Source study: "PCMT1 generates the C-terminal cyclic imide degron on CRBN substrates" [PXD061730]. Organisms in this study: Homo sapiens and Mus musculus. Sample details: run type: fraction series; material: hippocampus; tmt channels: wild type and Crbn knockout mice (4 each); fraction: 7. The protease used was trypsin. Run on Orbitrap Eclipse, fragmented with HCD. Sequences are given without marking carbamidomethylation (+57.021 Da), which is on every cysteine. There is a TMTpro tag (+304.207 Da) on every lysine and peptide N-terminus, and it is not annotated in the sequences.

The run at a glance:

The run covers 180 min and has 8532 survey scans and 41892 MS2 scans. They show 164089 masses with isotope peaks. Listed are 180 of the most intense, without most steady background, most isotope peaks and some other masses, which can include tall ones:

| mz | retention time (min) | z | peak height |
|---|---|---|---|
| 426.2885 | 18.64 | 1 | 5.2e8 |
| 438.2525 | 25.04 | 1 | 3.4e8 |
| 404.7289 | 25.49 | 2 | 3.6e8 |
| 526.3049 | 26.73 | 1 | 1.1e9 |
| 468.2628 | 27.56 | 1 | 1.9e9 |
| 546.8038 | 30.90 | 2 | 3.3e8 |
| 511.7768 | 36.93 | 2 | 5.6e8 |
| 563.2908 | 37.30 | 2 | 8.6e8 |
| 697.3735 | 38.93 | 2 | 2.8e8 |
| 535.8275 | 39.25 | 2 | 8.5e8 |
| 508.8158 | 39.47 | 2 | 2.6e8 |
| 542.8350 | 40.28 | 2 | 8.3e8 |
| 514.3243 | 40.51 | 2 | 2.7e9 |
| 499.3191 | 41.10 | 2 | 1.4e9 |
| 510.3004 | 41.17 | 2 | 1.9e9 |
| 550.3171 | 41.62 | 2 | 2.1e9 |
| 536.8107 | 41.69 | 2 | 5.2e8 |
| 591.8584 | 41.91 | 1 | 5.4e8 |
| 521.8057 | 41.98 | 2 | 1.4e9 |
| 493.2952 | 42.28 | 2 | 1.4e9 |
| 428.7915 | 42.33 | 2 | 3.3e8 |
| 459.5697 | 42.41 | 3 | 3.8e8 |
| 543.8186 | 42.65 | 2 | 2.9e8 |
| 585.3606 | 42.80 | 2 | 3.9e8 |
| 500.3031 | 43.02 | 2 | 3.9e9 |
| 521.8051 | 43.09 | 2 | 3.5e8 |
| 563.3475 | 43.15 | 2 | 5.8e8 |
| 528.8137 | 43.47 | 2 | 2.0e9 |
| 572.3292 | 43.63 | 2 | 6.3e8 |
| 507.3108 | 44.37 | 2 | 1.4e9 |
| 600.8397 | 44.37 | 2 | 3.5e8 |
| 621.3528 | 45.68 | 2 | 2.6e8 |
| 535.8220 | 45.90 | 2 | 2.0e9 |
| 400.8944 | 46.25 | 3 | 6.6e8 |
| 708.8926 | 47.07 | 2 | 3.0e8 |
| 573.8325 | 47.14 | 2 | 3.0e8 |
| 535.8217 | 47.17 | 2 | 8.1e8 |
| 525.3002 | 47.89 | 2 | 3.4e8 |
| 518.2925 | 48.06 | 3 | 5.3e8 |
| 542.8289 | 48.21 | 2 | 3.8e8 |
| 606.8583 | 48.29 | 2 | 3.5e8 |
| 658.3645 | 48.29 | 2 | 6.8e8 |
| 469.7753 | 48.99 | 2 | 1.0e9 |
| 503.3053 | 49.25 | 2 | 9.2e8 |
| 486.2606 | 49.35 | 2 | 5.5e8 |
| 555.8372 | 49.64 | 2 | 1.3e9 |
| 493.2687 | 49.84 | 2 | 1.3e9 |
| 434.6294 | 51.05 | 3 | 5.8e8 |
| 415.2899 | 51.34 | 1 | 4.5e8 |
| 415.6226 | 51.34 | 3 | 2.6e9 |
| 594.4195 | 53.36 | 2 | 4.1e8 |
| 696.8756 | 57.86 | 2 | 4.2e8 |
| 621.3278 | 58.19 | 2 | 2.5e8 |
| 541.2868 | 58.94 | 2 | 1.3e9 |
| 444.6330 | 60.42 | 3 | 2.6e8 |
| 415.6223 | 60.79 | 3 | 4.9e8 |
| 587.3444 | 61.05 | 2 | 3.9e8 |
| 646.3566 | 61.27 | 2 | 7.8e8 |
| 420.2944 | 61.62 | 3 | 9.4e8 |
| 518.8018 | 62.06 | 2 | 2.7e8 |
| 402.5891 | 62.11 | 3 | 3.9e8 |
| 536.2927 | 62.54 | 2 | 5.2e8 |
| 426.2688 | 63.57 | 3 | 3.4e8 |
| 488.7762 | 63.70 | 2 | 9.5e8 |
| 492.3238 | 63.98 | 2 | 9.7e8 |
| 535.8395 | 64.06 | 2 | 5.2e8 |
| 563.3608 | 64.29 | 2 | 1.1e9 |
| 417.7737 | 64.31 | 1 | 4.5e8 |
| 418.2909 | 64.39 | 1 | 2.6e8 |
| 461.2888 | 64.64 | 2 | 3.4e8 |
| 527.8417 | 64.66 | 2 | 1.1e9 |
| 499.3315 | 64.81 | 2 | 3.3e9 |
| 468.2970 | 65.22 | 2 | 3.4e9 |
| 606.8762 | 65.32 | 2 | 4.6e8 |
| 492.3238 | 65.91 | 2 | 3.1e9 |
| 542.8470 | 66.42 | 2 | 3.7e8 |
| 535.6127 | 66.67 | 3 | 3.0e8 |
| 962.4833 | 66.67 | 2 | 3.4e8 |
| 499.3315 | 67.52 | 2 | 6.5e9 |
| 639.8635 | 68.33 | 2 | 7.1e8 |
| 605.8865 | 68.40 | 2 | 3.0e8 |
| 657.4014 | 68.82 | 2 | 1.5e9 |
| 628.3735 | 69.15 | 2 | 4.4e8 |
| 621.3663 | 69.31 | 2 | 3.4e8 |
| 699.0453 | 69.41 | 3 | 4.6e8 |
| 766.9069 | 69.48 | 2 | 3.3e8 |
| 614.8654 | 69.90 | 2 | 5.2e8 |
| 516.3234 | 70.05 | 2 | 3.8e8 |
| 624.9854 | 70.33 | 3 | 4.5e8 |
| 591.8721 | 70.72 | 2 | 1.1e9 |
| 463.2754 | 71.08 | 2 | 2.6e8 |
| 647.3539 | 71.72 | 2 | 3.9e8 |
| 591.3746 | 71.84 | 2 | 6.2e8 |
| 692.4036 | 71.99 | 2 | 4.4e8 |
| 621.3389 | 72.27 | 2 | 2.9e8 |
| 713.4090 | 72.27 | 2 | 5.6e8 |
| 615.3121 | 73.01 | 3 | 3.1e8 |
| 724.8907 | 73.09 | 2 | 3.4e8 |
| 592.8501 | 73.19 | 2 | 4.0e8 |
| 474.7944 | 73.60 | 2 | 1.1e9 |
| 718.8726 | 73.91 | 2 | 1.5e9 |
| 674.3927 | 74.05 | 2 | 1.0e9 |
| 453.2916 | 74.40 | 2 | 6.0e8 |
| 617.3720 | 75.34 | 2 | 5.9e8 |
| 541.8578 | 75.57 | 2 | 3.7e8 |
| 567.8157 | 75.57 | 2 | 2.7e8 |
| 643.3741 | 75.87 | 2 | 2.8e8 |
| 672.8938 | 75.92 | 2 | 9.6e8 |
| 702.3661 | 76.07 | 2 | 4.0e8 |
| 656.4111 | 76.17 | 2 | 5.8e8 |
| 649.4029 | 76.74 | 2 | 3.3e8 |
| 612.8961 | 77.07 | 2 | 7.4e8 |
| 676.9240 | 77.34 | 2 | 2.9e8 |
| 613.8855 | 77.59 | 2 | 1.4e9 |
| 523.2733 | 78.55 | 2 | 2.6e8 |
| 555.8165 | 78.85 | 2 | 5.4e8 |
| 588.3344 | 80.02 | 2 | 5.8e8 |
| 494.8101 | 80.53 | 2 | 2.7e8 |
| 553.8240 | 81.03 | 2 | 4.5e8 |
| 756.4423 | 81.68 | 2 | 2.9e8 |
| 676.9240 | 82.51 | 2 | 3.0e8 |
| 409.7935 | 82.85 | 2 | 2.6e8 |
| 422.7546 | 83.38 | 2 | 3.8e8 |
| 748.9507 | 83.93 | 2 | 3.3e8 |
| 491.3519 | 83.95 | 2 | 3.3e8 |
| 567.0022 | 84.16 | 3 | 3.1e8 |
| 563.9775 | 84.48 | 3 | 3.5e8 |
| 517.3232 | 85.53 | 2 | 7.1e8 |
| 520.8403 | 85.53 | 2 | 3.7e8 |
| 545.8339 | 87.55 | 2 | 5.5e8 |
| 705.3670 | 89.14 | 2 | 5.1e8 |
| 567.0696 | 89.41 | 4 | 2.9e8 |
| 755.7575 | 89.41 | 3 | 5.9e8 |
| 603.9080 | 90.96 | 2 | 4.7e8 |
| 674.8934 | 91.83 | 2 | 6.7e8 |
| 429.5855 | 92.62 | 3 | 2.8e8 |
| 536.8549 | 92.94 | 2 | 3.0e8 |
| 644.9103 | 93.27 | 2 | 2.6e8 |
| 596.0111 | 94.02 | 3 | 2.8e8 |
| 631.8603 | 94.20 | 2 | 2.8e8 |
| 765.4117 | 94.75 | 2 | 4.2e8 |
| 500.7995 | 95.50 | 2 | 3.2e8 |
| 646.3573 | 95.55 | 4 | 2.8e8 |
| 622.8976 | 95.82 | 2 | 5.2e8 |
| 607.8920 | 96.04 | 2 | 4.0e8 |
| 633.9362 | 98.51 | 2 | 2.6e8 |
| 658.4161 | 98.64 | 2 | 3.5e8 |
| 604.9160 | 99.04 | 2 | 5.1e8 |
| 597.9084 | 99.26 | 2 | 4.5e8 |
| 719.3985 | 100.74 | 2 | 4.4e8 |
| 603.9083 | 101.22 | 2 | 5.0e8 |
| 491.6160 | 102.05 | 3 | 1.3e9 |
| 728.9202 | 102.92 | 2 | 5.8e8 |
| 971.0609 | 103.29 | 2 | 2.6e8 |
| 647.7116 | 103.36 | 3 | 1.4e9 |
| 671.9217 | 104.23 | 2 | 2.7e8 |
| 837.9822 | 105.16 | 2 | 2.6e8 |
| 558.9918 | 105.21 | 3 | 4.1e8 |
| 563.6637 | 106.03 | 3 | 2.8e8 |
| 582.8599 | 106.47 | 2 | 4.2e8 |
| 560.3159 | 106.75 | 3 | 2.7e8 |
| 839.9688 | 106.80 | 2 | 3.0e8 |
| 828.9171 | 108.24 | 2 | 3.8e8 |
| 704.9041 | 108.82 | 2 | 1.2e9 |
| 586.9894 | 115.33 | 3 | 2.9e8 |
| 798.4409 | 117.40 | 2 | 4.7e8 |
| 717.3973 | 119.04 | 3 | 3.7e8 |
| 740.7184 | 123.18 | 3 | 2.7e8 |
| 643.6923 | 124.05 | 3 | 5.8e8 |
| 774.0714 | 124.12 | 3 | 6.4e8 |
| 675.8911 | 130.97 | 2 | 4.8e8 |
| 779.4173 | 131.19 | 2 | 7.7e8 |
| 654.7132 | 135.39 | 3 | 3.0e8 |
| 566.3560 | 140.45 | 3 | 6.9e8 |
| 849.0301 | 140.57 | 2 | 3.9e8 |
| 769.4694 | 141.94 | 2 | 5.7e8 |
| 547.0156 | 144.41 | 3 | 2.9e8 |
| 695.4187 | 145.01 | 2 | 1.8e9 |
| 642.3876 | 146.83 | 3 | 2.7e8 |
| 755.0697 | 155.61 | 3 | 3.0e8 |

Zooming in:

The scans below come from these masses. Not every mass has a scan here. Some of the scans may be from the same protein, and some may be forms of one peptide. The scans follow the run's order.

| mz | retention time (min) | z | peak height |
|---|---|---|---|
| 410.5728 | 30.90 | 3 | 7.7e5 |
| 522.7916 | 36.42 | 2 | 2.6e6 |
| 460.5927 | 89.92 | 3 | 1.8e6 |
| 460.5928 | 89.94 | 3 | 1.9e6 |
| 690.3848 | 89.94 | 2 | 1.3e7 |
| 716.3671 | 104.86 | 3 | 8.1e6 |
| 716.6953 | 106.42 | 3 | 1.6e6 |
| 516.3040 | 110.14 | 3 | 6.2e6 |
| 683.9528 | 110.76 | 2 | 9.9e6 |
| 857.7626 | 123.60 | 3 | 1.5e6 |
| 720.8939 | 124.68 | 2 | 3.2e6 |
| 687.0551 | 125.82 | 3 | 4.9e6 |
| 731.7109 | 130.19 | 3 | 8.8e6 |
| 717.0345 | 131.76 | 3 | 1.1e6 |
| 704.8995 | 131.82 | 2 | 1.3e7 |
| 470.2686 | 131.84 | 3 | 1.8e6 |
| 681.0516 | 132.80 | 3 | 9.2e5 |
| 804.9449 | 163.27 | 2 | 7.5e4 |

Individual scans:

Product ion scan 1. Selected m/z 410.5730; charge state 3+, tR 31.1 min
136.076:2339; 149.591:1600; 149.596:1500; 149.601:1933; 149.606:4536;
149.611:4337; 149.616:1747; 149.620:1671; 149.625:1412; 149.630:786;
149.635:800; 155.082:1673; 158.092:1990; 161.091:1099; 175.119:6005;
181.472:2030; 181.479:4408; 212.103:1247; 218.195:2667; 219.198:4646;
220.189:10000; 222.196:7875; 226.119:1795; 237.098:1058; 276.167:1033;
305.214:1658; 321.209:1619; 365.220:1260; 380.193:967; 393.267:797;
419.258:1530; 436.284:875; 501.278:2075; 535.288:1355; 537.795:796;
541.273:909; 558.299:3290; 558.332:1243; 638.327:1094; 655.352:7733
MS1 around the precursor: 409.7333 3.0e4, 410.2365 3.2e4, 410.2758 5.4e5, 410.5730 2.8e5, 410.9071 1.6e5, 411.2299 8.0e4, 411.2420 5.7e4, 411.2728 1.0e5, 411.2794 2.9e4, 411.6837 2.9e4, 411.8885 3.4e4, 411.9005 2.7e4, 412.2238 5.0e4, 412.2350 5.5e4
Best hit: NRPGPQTR (prob. 99%)
From: Protein arginine N-methyltransferase 5 (Prmt5, Q8CIG8)
Identified fragments: 655.352: y6 | 175.119: y1 | 558.299: y5 | 501.278: y4 | 158.092: y1-NH3 | 305.214: cleaved tag | 419.258: b1 | 365.220: b4^2+ | 558.332: b2-NH3 | 638.327: y6-NH3 | 276.167: y2 | 380.193: PGPQ internal | 541.273: y5-NH3

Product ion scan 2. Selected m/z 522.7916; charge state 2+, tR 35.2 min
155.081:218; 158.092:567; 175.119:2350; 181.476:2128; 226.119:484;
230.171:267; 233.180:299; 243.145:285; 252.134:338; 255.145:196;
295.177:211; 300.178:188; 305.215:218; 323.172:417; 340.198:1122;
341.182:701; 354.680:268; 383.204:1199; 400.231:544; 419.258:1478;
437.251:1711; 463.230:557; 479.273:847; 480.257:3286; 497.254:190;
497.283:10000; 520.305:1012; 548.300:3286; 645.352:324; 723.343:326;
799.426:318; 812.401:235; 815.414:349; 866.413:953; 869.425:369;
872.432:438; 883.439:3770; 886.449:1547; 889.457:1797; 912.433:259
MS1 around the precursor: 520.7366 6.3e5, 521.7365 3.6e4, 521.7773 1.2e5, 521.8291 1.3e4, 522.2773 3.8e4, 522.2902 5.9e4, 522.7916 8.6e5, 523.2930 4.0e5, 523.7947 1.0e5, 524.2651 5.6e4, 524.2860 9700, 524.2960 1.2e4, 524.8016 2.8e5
Best hit: NEPPGAR (prob. 98%)
From: ATP synthase F(1) complex catalytic subunit beta, mitochondrial (Atp5f1b, P56480)
Identified fragments: 497.283: y5 | 480.257: y5-NH3 | 548.300: b2 | 175.119: y1 | 419.258: b1 | 383.204: y4-NH3 | 520.305: a2 | 158.092: y1-NH3 | 400.231: y4 | 226.119: PGA internal | 323.172: PPGA internal | 252.134: PPG internal | 645.352: b3 | 799.426: b5 | 305.215: cleaved tag | 155.081: PG internal

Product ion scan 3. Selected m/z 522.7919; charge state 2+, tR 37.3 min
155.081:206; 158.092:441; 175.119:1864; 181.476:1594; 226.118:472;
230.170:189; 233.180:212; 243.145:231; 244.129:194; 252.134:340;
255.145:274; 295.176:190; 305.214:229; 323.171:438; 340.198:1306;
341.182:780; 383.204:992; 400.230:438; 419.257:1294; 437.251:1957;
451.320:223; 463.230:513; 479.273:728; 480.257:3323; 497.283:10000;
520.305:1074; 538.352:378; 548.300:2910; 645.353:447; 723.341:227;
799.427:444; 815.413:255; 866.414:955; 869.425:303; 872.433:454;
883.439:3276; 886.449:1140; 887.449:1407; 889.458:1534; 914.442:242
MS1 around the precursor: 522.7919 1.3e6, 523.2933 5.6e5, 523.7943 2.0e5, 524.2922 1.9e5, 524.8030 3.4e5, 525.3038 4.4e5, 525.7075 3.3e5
The same precursor as scan 2, but 2 min later. Shared peaks include that scan's b1, b2, b3, b5, y1, y4 and y5.
Best hit: NEPPGAR (prob. 98%)
From: ATP synthase F(1) complex catalytic subunit beta, mitochondrial (Atp5f1b, P56480)
Identified fragments: 497.283: y5 | 480.257: y5-NH3 | 548.300: b2 | 175.119: y1 | 419.257: b1 | 520.305: a2 | 383.204: y4-NH3 | 226.118: PGA internal | 645.353: b3 | 799.427: b5 | 158.092: y1-NH3 | 400.230: y4 | 323.171: PPGA internal | 252.134: PPG internal | 305.214: cleaved tag | 155.081: PG internal

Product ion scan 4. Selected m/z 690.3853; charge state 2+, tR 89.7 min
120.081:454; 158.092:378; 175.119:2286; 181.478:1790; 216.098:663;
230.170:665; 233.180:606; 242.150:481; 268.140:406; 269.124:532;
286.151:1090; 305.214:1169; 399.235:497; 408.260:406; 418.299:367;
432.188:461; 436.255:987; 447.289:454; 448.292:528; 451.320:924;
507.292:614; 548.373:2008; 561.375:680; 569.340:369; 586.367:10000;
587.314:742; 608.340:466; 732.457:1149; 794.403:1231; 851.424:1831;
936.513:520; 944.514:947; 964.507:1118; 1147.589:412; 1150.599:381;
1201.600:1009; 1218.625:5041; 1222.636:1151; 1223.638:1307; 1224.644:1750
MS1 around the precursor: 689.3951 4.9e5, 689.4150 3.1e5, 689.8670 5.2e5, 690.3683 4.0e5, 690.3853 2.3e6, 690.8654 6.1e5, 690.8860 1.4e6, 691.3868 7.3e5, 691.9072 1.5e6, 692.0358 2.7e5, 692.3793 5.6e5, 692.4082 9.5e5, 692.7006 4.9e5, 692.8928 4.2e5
Best hit: MATADGLIQR (prob. 99%)
From: Neutral alpha-glucosidase AB (Ganab, Q8BHN3)
Identified fragments: 586.367: y5 | 175.119: y1 | 851.424: b6 | 794.403: b5 | 305.214: cleaved tag | 964.507: b7 | 286.151: y2-NH3 | 436.255: b1 | 944.514: y9 | 507.292: b2 | 936.513: a7 | 399.235: y3-NH3 | 242.150: IQ internal | 608.340: b3 | 408.260: a1 | 158.092: y1-NH3 | 569.340: y5-NH3

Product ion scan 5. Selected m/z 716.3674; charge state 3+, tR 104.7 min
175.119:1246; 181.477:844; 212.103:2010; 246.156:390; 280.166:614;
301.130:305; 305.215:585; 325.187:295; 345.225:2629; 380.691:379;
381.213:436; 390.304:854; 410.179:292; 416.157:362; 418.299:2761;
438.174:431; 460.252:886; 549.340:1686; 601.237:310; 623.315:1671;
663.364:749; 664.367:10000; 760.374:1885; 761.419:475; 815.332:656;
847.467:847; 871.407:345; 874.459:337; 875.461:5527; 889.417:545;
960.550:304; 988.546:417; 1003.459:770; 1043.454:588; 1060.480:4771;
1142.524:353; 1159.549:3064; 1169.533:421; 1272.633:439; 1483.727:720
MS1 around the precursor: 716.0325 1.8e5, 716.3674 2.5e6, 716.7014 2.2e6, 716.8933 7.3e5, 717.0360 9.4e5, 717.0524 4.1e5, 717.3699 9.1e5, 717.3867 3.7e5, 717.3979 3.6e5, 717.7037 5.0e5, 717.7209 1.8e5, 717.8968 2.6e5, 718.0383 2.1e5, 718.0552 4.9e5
Best hit: IMDPNIVGNEHYDVAR (prob. 99%)
From: ATP synthase F(1) complex catalytic subunit beta, mitochondrial (Atp5f1b, P56480)
Identified fragments: 664.367: b3 | 875.461: b5 | 1060.480: y9 | 1159.549: y10 | 418.299: b1 | 345.225: y3 | 212.103: PN internal | 760.374: y6 | 549.340: b2 | 623.315: y5 | 175.119: y1 | 460.252: y4 | 390.304: a1 | 847.467: a5 | 1003.459: y8 | 1483.727: y13 | 1043.454: y9-NH3 | 305.215: cleaved tag | 889.417: y7 | 761.419: b4 | 1272.633: y11 | 438.174: GNEH internal | 988.546: b6 | 246.156: y2 | 380.691: y6^2+ | 416.157: HYD internal | 1142.524: y10-NH3 | 871.407: y7-H2O | 301.130: HY internal | 960.550: a6 | 325.187: PNI internal

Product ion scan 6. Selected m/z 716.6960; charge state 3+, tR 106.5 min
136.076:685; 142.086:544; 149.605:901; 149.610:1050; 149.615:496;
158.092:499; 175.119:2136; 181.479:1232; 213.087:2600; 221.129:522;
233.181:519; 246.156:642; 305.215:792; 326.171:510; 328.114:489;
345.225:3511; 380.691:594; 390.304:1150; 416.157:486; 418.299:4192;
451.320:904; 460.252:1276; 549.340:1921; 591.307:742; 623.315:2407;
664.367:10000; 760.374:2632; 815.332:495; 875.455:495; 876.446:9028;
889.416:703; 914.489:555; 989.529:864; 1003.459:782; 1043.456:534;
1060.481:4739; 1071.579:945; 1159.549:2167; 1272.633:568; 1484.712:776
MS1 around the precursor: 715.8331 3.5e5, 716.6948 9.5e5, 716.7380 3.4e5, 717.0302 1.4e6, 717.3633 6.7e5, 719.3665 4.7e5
Against scan 5, the neutral mass is about 0.99 Da heavier. Shared peaks include scan 5's y5, y6, y6^2+, y7, y8, y9, y10 and y11. Shifted by that mass: that scan's b5 to 876.446, b6 to 989.529, y13 to 1484.712.
Best hit: IMDPN[Deamidated]IVGNEHYDVAR (prob. 98%)
From: ATP synthase F(1) complex catalytic subunit beta, mitochondrial (Atp5f1b, P56480)
Identified fragments: 664.367: b3 | 876.446: b5 | 1060.481: y9 | 418.299: b1 | 345.225: y3 | 760.374: y6 | 213.087: DP internal | 623.315: y5 | 1159.549: y10 | 175.119: y1 | 549.340: b2 | 460.252: y4 | 390.304: a1 | 1071.579: b7-NH3 | 989.529: b6 | 305.215: cleaved tag | 1003.459: y8 | 1484.712: y13 | 889.416: y7 | 136.076: immonium Y | 246.156: y2 | 380.691: y6^2+ | 1272.633: y11 | 1043.456: y9-NH3 | 326.171: PN[Deamidated]I internal | 158.092: y1-NH3 | 328.114: DPN[Deamidated] internal | 416.157: HYD internal

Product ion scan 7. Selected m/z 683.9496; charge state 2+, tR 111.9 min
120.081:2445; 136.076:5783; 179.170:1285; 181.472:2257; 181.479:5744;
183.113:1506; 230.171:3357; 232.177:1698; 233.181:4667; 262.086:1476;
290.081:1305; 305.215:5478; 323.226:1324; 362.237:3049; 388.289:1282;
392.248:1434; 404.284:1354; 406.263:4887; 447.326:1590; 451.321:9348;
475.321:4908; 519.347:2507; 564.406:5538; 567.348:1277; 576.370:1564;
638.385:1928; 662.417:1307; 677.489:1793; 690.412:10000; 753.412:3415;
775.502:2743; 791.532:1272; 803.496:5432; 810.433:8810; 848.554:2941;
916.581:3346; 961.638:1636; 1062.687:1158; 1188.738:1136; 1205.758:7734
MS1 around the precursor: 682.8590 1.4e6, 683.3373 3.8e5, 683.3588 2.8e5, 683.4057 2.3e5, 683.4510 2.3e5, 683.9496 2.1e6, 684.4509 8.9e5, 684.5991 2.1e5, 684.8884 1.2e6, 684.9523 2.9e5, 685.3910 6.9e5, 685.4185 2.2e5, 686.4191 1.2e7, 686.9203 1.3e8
Best hit: TLGNILK (prob. 50%); or TLGNIIK (prob. 50%)
Leucine and isoleucine cannot be told apart here.
From: DNA-directed RNA polymerase II subunit RPB11 (Polr2j, O08740) (or a close relative)
Identified fragments, assuming the first: 690.412: b4 | 451.321: y1 | 564.406: y2 | 305.215: cleaved tag | 803.496: b5 | 406.263: b1 | 916.581: b6 | 848.554: y5 | 775.502: a5 | 519.347: b2 | 677.489: y3 | 961.638: y6 | 576.370: b3 | 662.417: a4 | 791.532: y4

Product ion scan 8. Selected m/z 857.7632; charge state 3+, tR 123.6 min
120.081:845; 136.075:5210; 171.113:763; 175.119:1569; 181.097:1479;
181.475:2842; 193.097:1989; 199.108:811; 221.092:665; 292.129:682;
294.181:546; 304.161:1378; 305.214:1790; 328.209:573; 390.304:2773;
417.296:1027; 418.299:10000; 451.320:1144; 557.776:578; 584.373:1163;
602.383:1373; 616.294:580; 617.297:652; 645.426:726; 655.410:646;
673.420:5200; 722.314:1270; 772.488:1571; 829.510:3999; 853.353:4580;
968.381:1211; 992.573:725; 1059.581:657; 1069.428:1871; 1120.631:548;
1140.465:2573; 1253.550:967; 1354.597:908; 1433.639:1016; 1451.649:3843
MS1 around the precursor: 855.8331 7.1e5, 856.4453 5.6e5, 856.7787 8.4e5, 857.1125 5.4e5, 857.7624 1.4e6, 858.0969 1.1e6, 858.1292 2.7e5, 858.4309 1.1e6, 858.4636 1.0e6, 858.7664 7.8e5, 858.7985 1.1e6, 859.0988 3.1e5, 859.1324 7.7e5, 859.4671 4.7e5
Best hit: IPSAVGYQPTLATDMGTMQ[Deamidated]ER (prob. 95%)
From: ATP synthase F(1) complex catalytic subunit beta, mitochondrial (Atp5f1b, P56480)
Identified fragments: 418.299: b1 | 136.075: immonium Y | 673.420: b4 | 853.353: y7 | 829.510: b6 | 1451.649: y13 | 390.304: a1 | 1140.465: y10 | 193.097: GY-CO internal | 1069.428: y9 | 305.214: cleaved tag | 772.488: b5 | 175.119: y1 | 181.097: PT-H2O internal | 304.161: y2 | 602.383: b3 | 722.314: y6 | 968.381: y8 | 584.373: b3-H2O | 1433.639: y13-H2O | 1253.550: y11 | 1354.597: y12 | 199.108: PT internal | 171.113: AV internal | 645.426: a4 | 992.573: b7 | 292.129: YQ internal | 221.092: GY internal | 655.410: b4-H2O | 1120.631: b8

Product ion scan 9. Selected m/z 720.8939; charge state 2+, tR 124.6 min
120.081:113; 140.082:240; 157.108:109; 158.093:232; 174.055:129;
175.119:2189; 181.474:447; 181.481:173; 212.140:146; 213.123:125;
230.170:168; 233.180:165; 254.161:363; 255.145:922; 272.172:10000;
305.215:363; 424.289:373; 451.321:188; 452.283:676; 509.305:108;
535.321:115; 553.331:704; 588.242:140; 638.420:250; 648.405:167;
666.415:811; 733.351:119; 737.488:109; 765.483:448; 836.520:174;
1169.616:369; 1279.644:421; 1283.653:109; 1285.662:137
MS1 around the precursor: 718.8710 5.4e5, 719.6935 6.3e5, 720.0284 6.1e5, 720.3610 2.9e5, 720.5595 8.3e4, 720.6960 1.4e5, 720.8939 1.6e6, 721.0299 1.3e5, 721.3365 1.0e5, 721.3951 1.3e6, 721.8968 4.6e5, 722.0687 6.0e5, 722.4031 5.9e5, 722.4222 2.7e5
Best hit: FTLVAW[Dioxidation]DPR (prob. 90%)
From: Serine hydrolase BPHL (Bphl, Q8R164)
Identified fragments: 272.172: y2 | 175.119: y1 | 255.145: y2-NH3 | 666.415: b3 | 553.331: b2 | 452.283: b1 | 765.483: b4 | 424.289: a1 | 1169.616: b7 | 305.215: cleaved tag | 254.161: y2-H2O | 638.420: a3 | 158.093: y1-NH3 | 836.520: b5 | 648.405: b3-H2O | 588.242: y4-NH3 | 535.321: b2-H2O | 120.081: immonium F | 737.488: a4 | 157.108: y1-H2O

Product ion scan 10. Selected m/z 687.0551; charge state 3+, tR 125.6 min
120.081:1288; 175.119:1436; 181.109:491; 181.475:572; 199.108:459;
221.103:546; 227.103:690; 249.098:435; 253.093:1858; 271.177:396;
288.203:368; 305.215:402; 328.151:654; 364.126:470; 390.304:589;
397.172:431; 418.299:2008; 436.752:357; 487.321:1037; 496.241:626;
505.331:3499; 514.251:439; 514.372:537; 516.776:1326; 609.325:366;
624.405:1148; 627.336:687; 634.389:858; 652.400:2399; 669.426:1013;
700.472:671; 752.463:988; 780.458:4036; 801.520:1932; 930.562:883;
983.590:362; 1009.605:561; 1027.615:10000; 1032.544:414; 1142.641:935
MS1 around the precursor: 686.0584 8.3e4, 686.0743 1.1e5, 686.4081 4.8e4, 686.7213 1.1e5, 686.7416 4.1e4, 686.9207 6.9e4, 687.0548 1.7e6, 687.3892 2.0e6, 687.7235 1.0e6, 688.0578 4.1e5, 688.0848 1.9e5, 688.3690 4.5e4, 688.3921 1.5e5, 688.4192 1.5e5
Best hit: LSFQHDPETSVLILR (prob. 99%)
From: Neutral alpha-glucosidase AB (Ganab, Q8BHN3)
Identified fragments: 1027.615: y9 | 780.458: b4 | 505.331: b2 | 652.400: b3 | 418.299: b1 | 801.520: y7 | 253.093: HD internal | 175.119: y1 | 516.776: b6^2+ | 120.081: immonium F | 624.405: a3 | 487.321: b2-H2O | 752.463: a4 | 1142.641: y10 | 930.562: y8 | 634.389: b3-H2O | 227.103: PE internal | 627.336: PETSVL internal | 700.472: y6 | 328.151: PET internal | 390.304: a1 | 1009.605: y9-H2O | 514.372: y4 | 199.108: PE-CO internal | 514.251: PETSV internal | 1032.544: b6 | 305.215: cleaved tag | 271.177: y2-NH3 | 288.203: y2

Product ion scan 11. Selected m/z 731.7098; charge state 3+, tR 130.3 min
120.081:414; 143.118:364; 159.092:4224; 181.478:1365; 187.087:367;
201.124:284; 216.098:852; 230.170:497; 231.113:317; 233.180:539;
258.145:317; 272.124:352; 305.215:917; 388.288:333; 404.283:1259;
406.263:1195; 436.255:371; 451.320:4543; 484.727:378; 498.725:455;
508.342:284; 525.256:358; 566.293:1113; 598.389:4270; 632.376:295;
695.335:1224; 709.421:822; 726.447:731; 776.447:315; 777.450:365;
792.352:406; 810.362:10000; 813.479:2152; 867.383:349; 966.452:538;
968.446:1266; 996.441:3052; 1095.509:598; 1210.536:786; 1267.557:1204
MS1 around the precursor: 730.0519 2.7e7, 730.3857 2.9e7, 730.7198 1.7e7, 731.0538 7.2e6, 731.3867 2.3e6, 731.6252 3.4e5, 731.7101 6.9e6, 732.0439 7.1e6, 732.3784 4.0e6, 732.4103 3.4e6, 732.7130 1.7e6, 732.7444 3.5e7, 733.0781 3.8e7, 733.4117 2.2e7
Best hit: TCEDWVDGISQFK (prob. 99%)
From: Serine hydrolase BPHL (Bphl, Q8R164)
Identified fragments: 810.362: b4 | 451.320: y1 | 598.389: y2 | 159.092: immonium W | 996.441: b5 | 813.479: y4 | 968.446: a5 | 695.335: b3 | 1267.557: b8 | 406.263: b1 | 566.293: b2 | 305.215: cleaved tag | 216.098: SQ internal | 709.421: y3-NH3 | 1210.536: b7 | 726.447: y3 | 1095.509: b6 | 120.081: immonium F | 792.352: b4-H2O | 272.124: VDG internal | 258.145: GIS internal | 201.124: IS internal

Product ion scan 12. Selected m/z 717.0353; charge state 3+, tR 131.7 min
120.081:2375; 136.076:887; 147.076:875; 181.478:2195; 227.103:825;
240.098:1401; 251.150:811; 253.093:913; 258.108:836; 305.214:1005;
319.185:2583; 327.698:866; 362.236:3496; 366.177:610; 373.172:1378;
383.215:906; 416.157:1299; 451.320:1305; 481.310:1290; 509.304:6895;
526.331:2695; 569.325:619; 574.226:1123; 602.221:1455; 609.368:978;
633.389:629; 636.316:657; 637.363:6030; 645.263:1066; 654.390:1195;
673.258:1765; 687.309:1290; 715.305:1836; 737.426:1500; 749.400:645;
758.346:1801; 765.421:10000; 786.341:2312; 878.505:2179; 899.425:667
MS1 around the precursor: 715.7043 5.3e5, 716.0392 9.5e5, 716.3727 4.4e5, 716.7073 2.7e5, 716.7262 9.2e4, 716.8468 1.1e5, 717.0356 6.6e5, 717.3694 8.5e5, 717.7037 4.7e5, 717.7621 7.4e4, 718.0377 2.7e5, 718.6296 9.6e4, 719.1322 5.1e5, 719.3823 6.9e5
Best hit: GFQQILAGEYDHLPEQ (prob. 90%)
From: ATP synthase F(1) complex catalytic subunit beta, mitochondrial (Atp5f1b, P56480)
Identified fragments: 765.421: b4 | 509.304: b2 | 637.363: b3 | 362.236: b1 | 120.081: immonium F | 878.505: b5 | 737.426: a4 | 373.172: y3 | 416.157: YDH internal | 481.310: a2 | 305.214: cleaved tag | 609.368: a3 | 253.093: DH internal | 136.076: immonium Y | 147.076: y1 | 258.108: y2-H2O | 227.103: PE internal | 251.150: HL internal | 366.177: DHL internal

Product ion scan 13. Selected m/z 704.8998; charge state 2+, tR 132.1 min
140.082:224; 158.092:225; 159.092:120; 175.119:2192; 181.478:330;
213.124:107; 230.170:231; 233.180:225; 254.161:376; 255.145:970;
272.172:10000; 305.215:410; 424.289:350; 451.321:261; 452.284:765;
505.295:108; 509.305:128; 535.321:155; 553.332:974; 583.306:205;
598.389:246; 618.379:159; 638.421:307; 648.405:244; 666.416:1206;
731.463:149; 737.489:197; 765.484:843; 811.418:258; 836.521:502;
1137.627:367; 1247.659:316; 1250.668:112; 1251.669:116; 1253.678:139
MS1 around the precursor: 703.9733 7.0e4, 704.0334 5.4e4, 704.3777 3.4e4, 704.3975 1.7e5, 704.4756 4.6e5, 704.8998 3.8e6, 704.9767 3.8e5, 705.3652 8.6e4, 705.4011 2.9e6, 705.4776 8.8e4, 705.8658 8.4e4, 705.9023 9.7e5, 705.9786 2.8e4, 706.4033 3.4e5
Compared with scan 9, this peptide measures about 31.99 Da lighter. Shared peaks include that scan's b1, b2, b3, b4, b5, y1 and y2. Moved by the same mass: that scan's b7 to 1137.627.
Best hit: FTLVAWDPR (prob. 99%)
From: Serine hydrolase BPHL (Bphl, Q8R164)
Identified fragments: 272.172: y2 | 175.119: y1 | 666.416: b3 | 553.332: b2 | 255.145: y2-NH3 | 765.484: b4 | 452.284: b1 | 836.521: b5 | 305.215: cleaved tag | 254.161: y2-H2O | 1137.627: b7 | 424.289: a1 | 638.421: a3 | 648.405: b3-H2O | 158.092: y1-NH3 | 737.489: a4 | 535.321: b2-H2O | 159.092: immonium W

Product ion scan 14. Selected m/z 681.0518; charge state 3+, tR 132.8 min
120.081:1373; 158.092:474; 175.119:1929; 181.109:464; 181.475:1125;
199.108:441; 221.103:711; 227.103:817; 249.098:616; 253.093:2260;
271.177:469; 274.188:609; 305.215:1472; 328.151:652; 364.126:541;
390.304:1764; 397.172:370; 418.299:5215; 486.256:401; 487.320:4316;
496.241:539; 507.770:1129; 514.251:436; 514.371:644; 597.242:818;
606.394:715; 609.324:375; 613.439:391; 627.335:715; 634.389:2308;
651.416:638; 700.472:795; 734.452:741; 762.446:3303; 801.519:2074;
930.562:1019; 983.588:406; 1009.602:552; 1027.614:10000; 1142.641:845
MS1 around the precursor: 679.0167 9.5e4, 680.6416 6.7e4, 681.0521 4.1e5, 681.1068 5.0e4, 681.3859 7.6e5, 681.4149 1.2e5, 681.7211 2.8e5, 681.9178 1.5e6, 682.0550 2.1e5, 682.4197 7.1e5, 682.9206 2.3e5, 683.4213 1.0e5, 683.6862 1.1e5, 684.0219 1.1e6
Relative to scan 10, the neutral mass is about 18.01 Da lighter. Recurring here: scan 10's b1, y1, y4, y6, y7, y8, y9 and y10. Shifted by that mass, divided by the ion's charge: that scan's b2 to 487.320, b3 to 634.389, b4 to 762.446, b6^2+ to 507.770.
Best hit: LS[Dehydrated]FQHDPETSVLILR (prob. 90%)
From: Neutral alpha-glucosidase AB (Ganab, Q8BHN3)
Identified fragments: 1027.614: y9 | 418.299: b1 | 487.320: b2 | 762.446: b4 | 634.389: b3 | 253.093: HD internal | 801.519: y7 | 175.119: y1 | 390.304: a1 | 305.215: cleaved tag | 120.081: immonium F | 507.770: b6^2+ | 930.562: y8 | 1142.641: y10 | 227.103: PE internal | 700.472: y6 | 734.452: a4 | 606.394: a3 | 627.335: PETSVL internal | 328.151: PET internal | 514.371: y4 | 1009.602: y9-H2O | 158.092: y1-NH3 | 271.177: y2-NH3 | 199.108: PE-CO internal | 514.251: PETSV internal | 613.439: y5

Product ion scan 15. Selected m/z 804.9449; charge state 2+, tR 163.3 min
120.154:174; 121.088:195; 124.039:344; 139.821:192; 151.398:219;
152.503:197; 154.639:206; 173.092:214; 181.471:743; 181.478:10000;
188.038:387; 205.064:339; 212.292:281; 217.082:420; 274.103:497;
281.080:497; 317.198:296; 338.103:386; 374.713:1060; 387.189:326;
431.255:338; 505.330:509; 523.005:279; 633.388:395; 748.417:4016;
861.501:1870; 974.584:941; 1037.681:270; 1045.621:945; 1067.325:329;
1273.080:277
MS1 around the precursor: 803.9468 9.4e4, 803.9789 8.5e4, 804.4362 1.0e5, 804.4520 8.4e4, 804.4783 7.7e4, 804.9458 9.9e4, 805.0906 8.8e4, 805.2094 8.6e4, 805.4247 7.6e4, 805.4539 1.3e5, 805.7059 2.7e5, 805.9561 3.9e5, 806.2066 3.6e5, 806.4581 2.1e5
Best hit: SLQDIIAILGM[Oxidation]D (prob. 99%)
From: ATP synthase F(1) complex catalytic subunit beta, mitochondrial (Atp5f1b, P56480)
Identified fragments: 748.417: b4 | 861.501: b5 | 1045.621: b7 | 974.584: b6 | 505.330: b2 | 281.080: y2 | 274.103: y3-CH4SO | 217.082: y2-CH4SO | 633.388: b3 | 338.103: y3 | 387.189: y4-CH4SO

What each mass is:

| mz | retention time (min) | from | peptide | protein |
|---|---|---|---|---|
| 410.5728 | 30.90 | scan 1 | NRPGPQTR | Prmt5 |
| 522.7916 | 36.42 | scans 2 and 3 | NEPPGAR | Atp5f1b |
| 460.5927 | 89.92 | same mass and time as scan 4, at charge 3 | MATADGLIQR | Ganab |
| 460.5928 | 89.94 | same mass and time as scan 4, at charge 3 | MATADGLIQR | Ganab |
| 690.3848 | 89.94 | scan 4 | MATADGLIQR | Ganab |
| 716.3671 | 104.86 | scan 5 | IMDPNIVGNEHYDVAR | Atp5f1b |
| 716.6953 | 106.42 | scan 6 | IMDPN[Deamidated]IVGNEHYDVAR | Atp5f1b |
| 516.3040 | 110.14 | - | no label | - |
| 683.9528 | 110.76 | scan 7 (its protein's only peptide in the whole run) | TLGNILK (I or L uncertain) | Polr2j (or a close relative) (rests on one peptide) |
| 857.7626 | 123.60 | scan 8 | IPSAVGYQPTLATDMGTMQ[Deamidated]ER | Atp5f1b |
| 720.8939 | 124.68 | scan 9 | FTLVAW[Dioxidation]DPR | Bphl |
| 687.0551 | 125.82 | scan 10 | LSFQHDPETSVLILR | Ganab |
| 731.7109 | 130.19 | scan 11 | TCEDWVDGISQFK | Bphl |
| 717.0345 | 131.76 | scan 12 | GFQQILAGEYDHLPEQ | Atp5f1b |
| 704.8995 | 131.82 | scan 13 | FTLVAWDPR | Bphl |
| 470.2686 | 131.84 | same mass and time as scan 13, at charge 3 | FTLVAWDPR | Bphl |
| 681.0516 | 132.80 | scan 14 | LS[Dehydrated]FQHDPETSVLILR | Ganab |
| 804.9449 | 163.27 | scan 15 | SLQDIIAILGM[Oxidation]D | Atp5f1b |

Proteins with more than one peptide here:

- Scans 2, 3, 5, 6, 8, 12 and 15: 5 peptides of ATP synthase F(1) complex catalytic subunit beta, mitochondrial (Atp5f1b, P56480). These scans cover residues 273-279, 325-345, 407-422, 433-444 and 490-505 of its 529 residues.
- Scans 4, 10 and 14: 2 peptides of Neutral alpha-glucosidase AB (Ganab, Q8BHN3). These scans cover residues 581-590 and 915-929 of its 944 residues.
- Scans 9, 11 and 13: 2 peptides of Serine hydrolase BPHL (Bphl, Q8R164). These scans cover residues 89-97 and 205-217 of its 291 residues.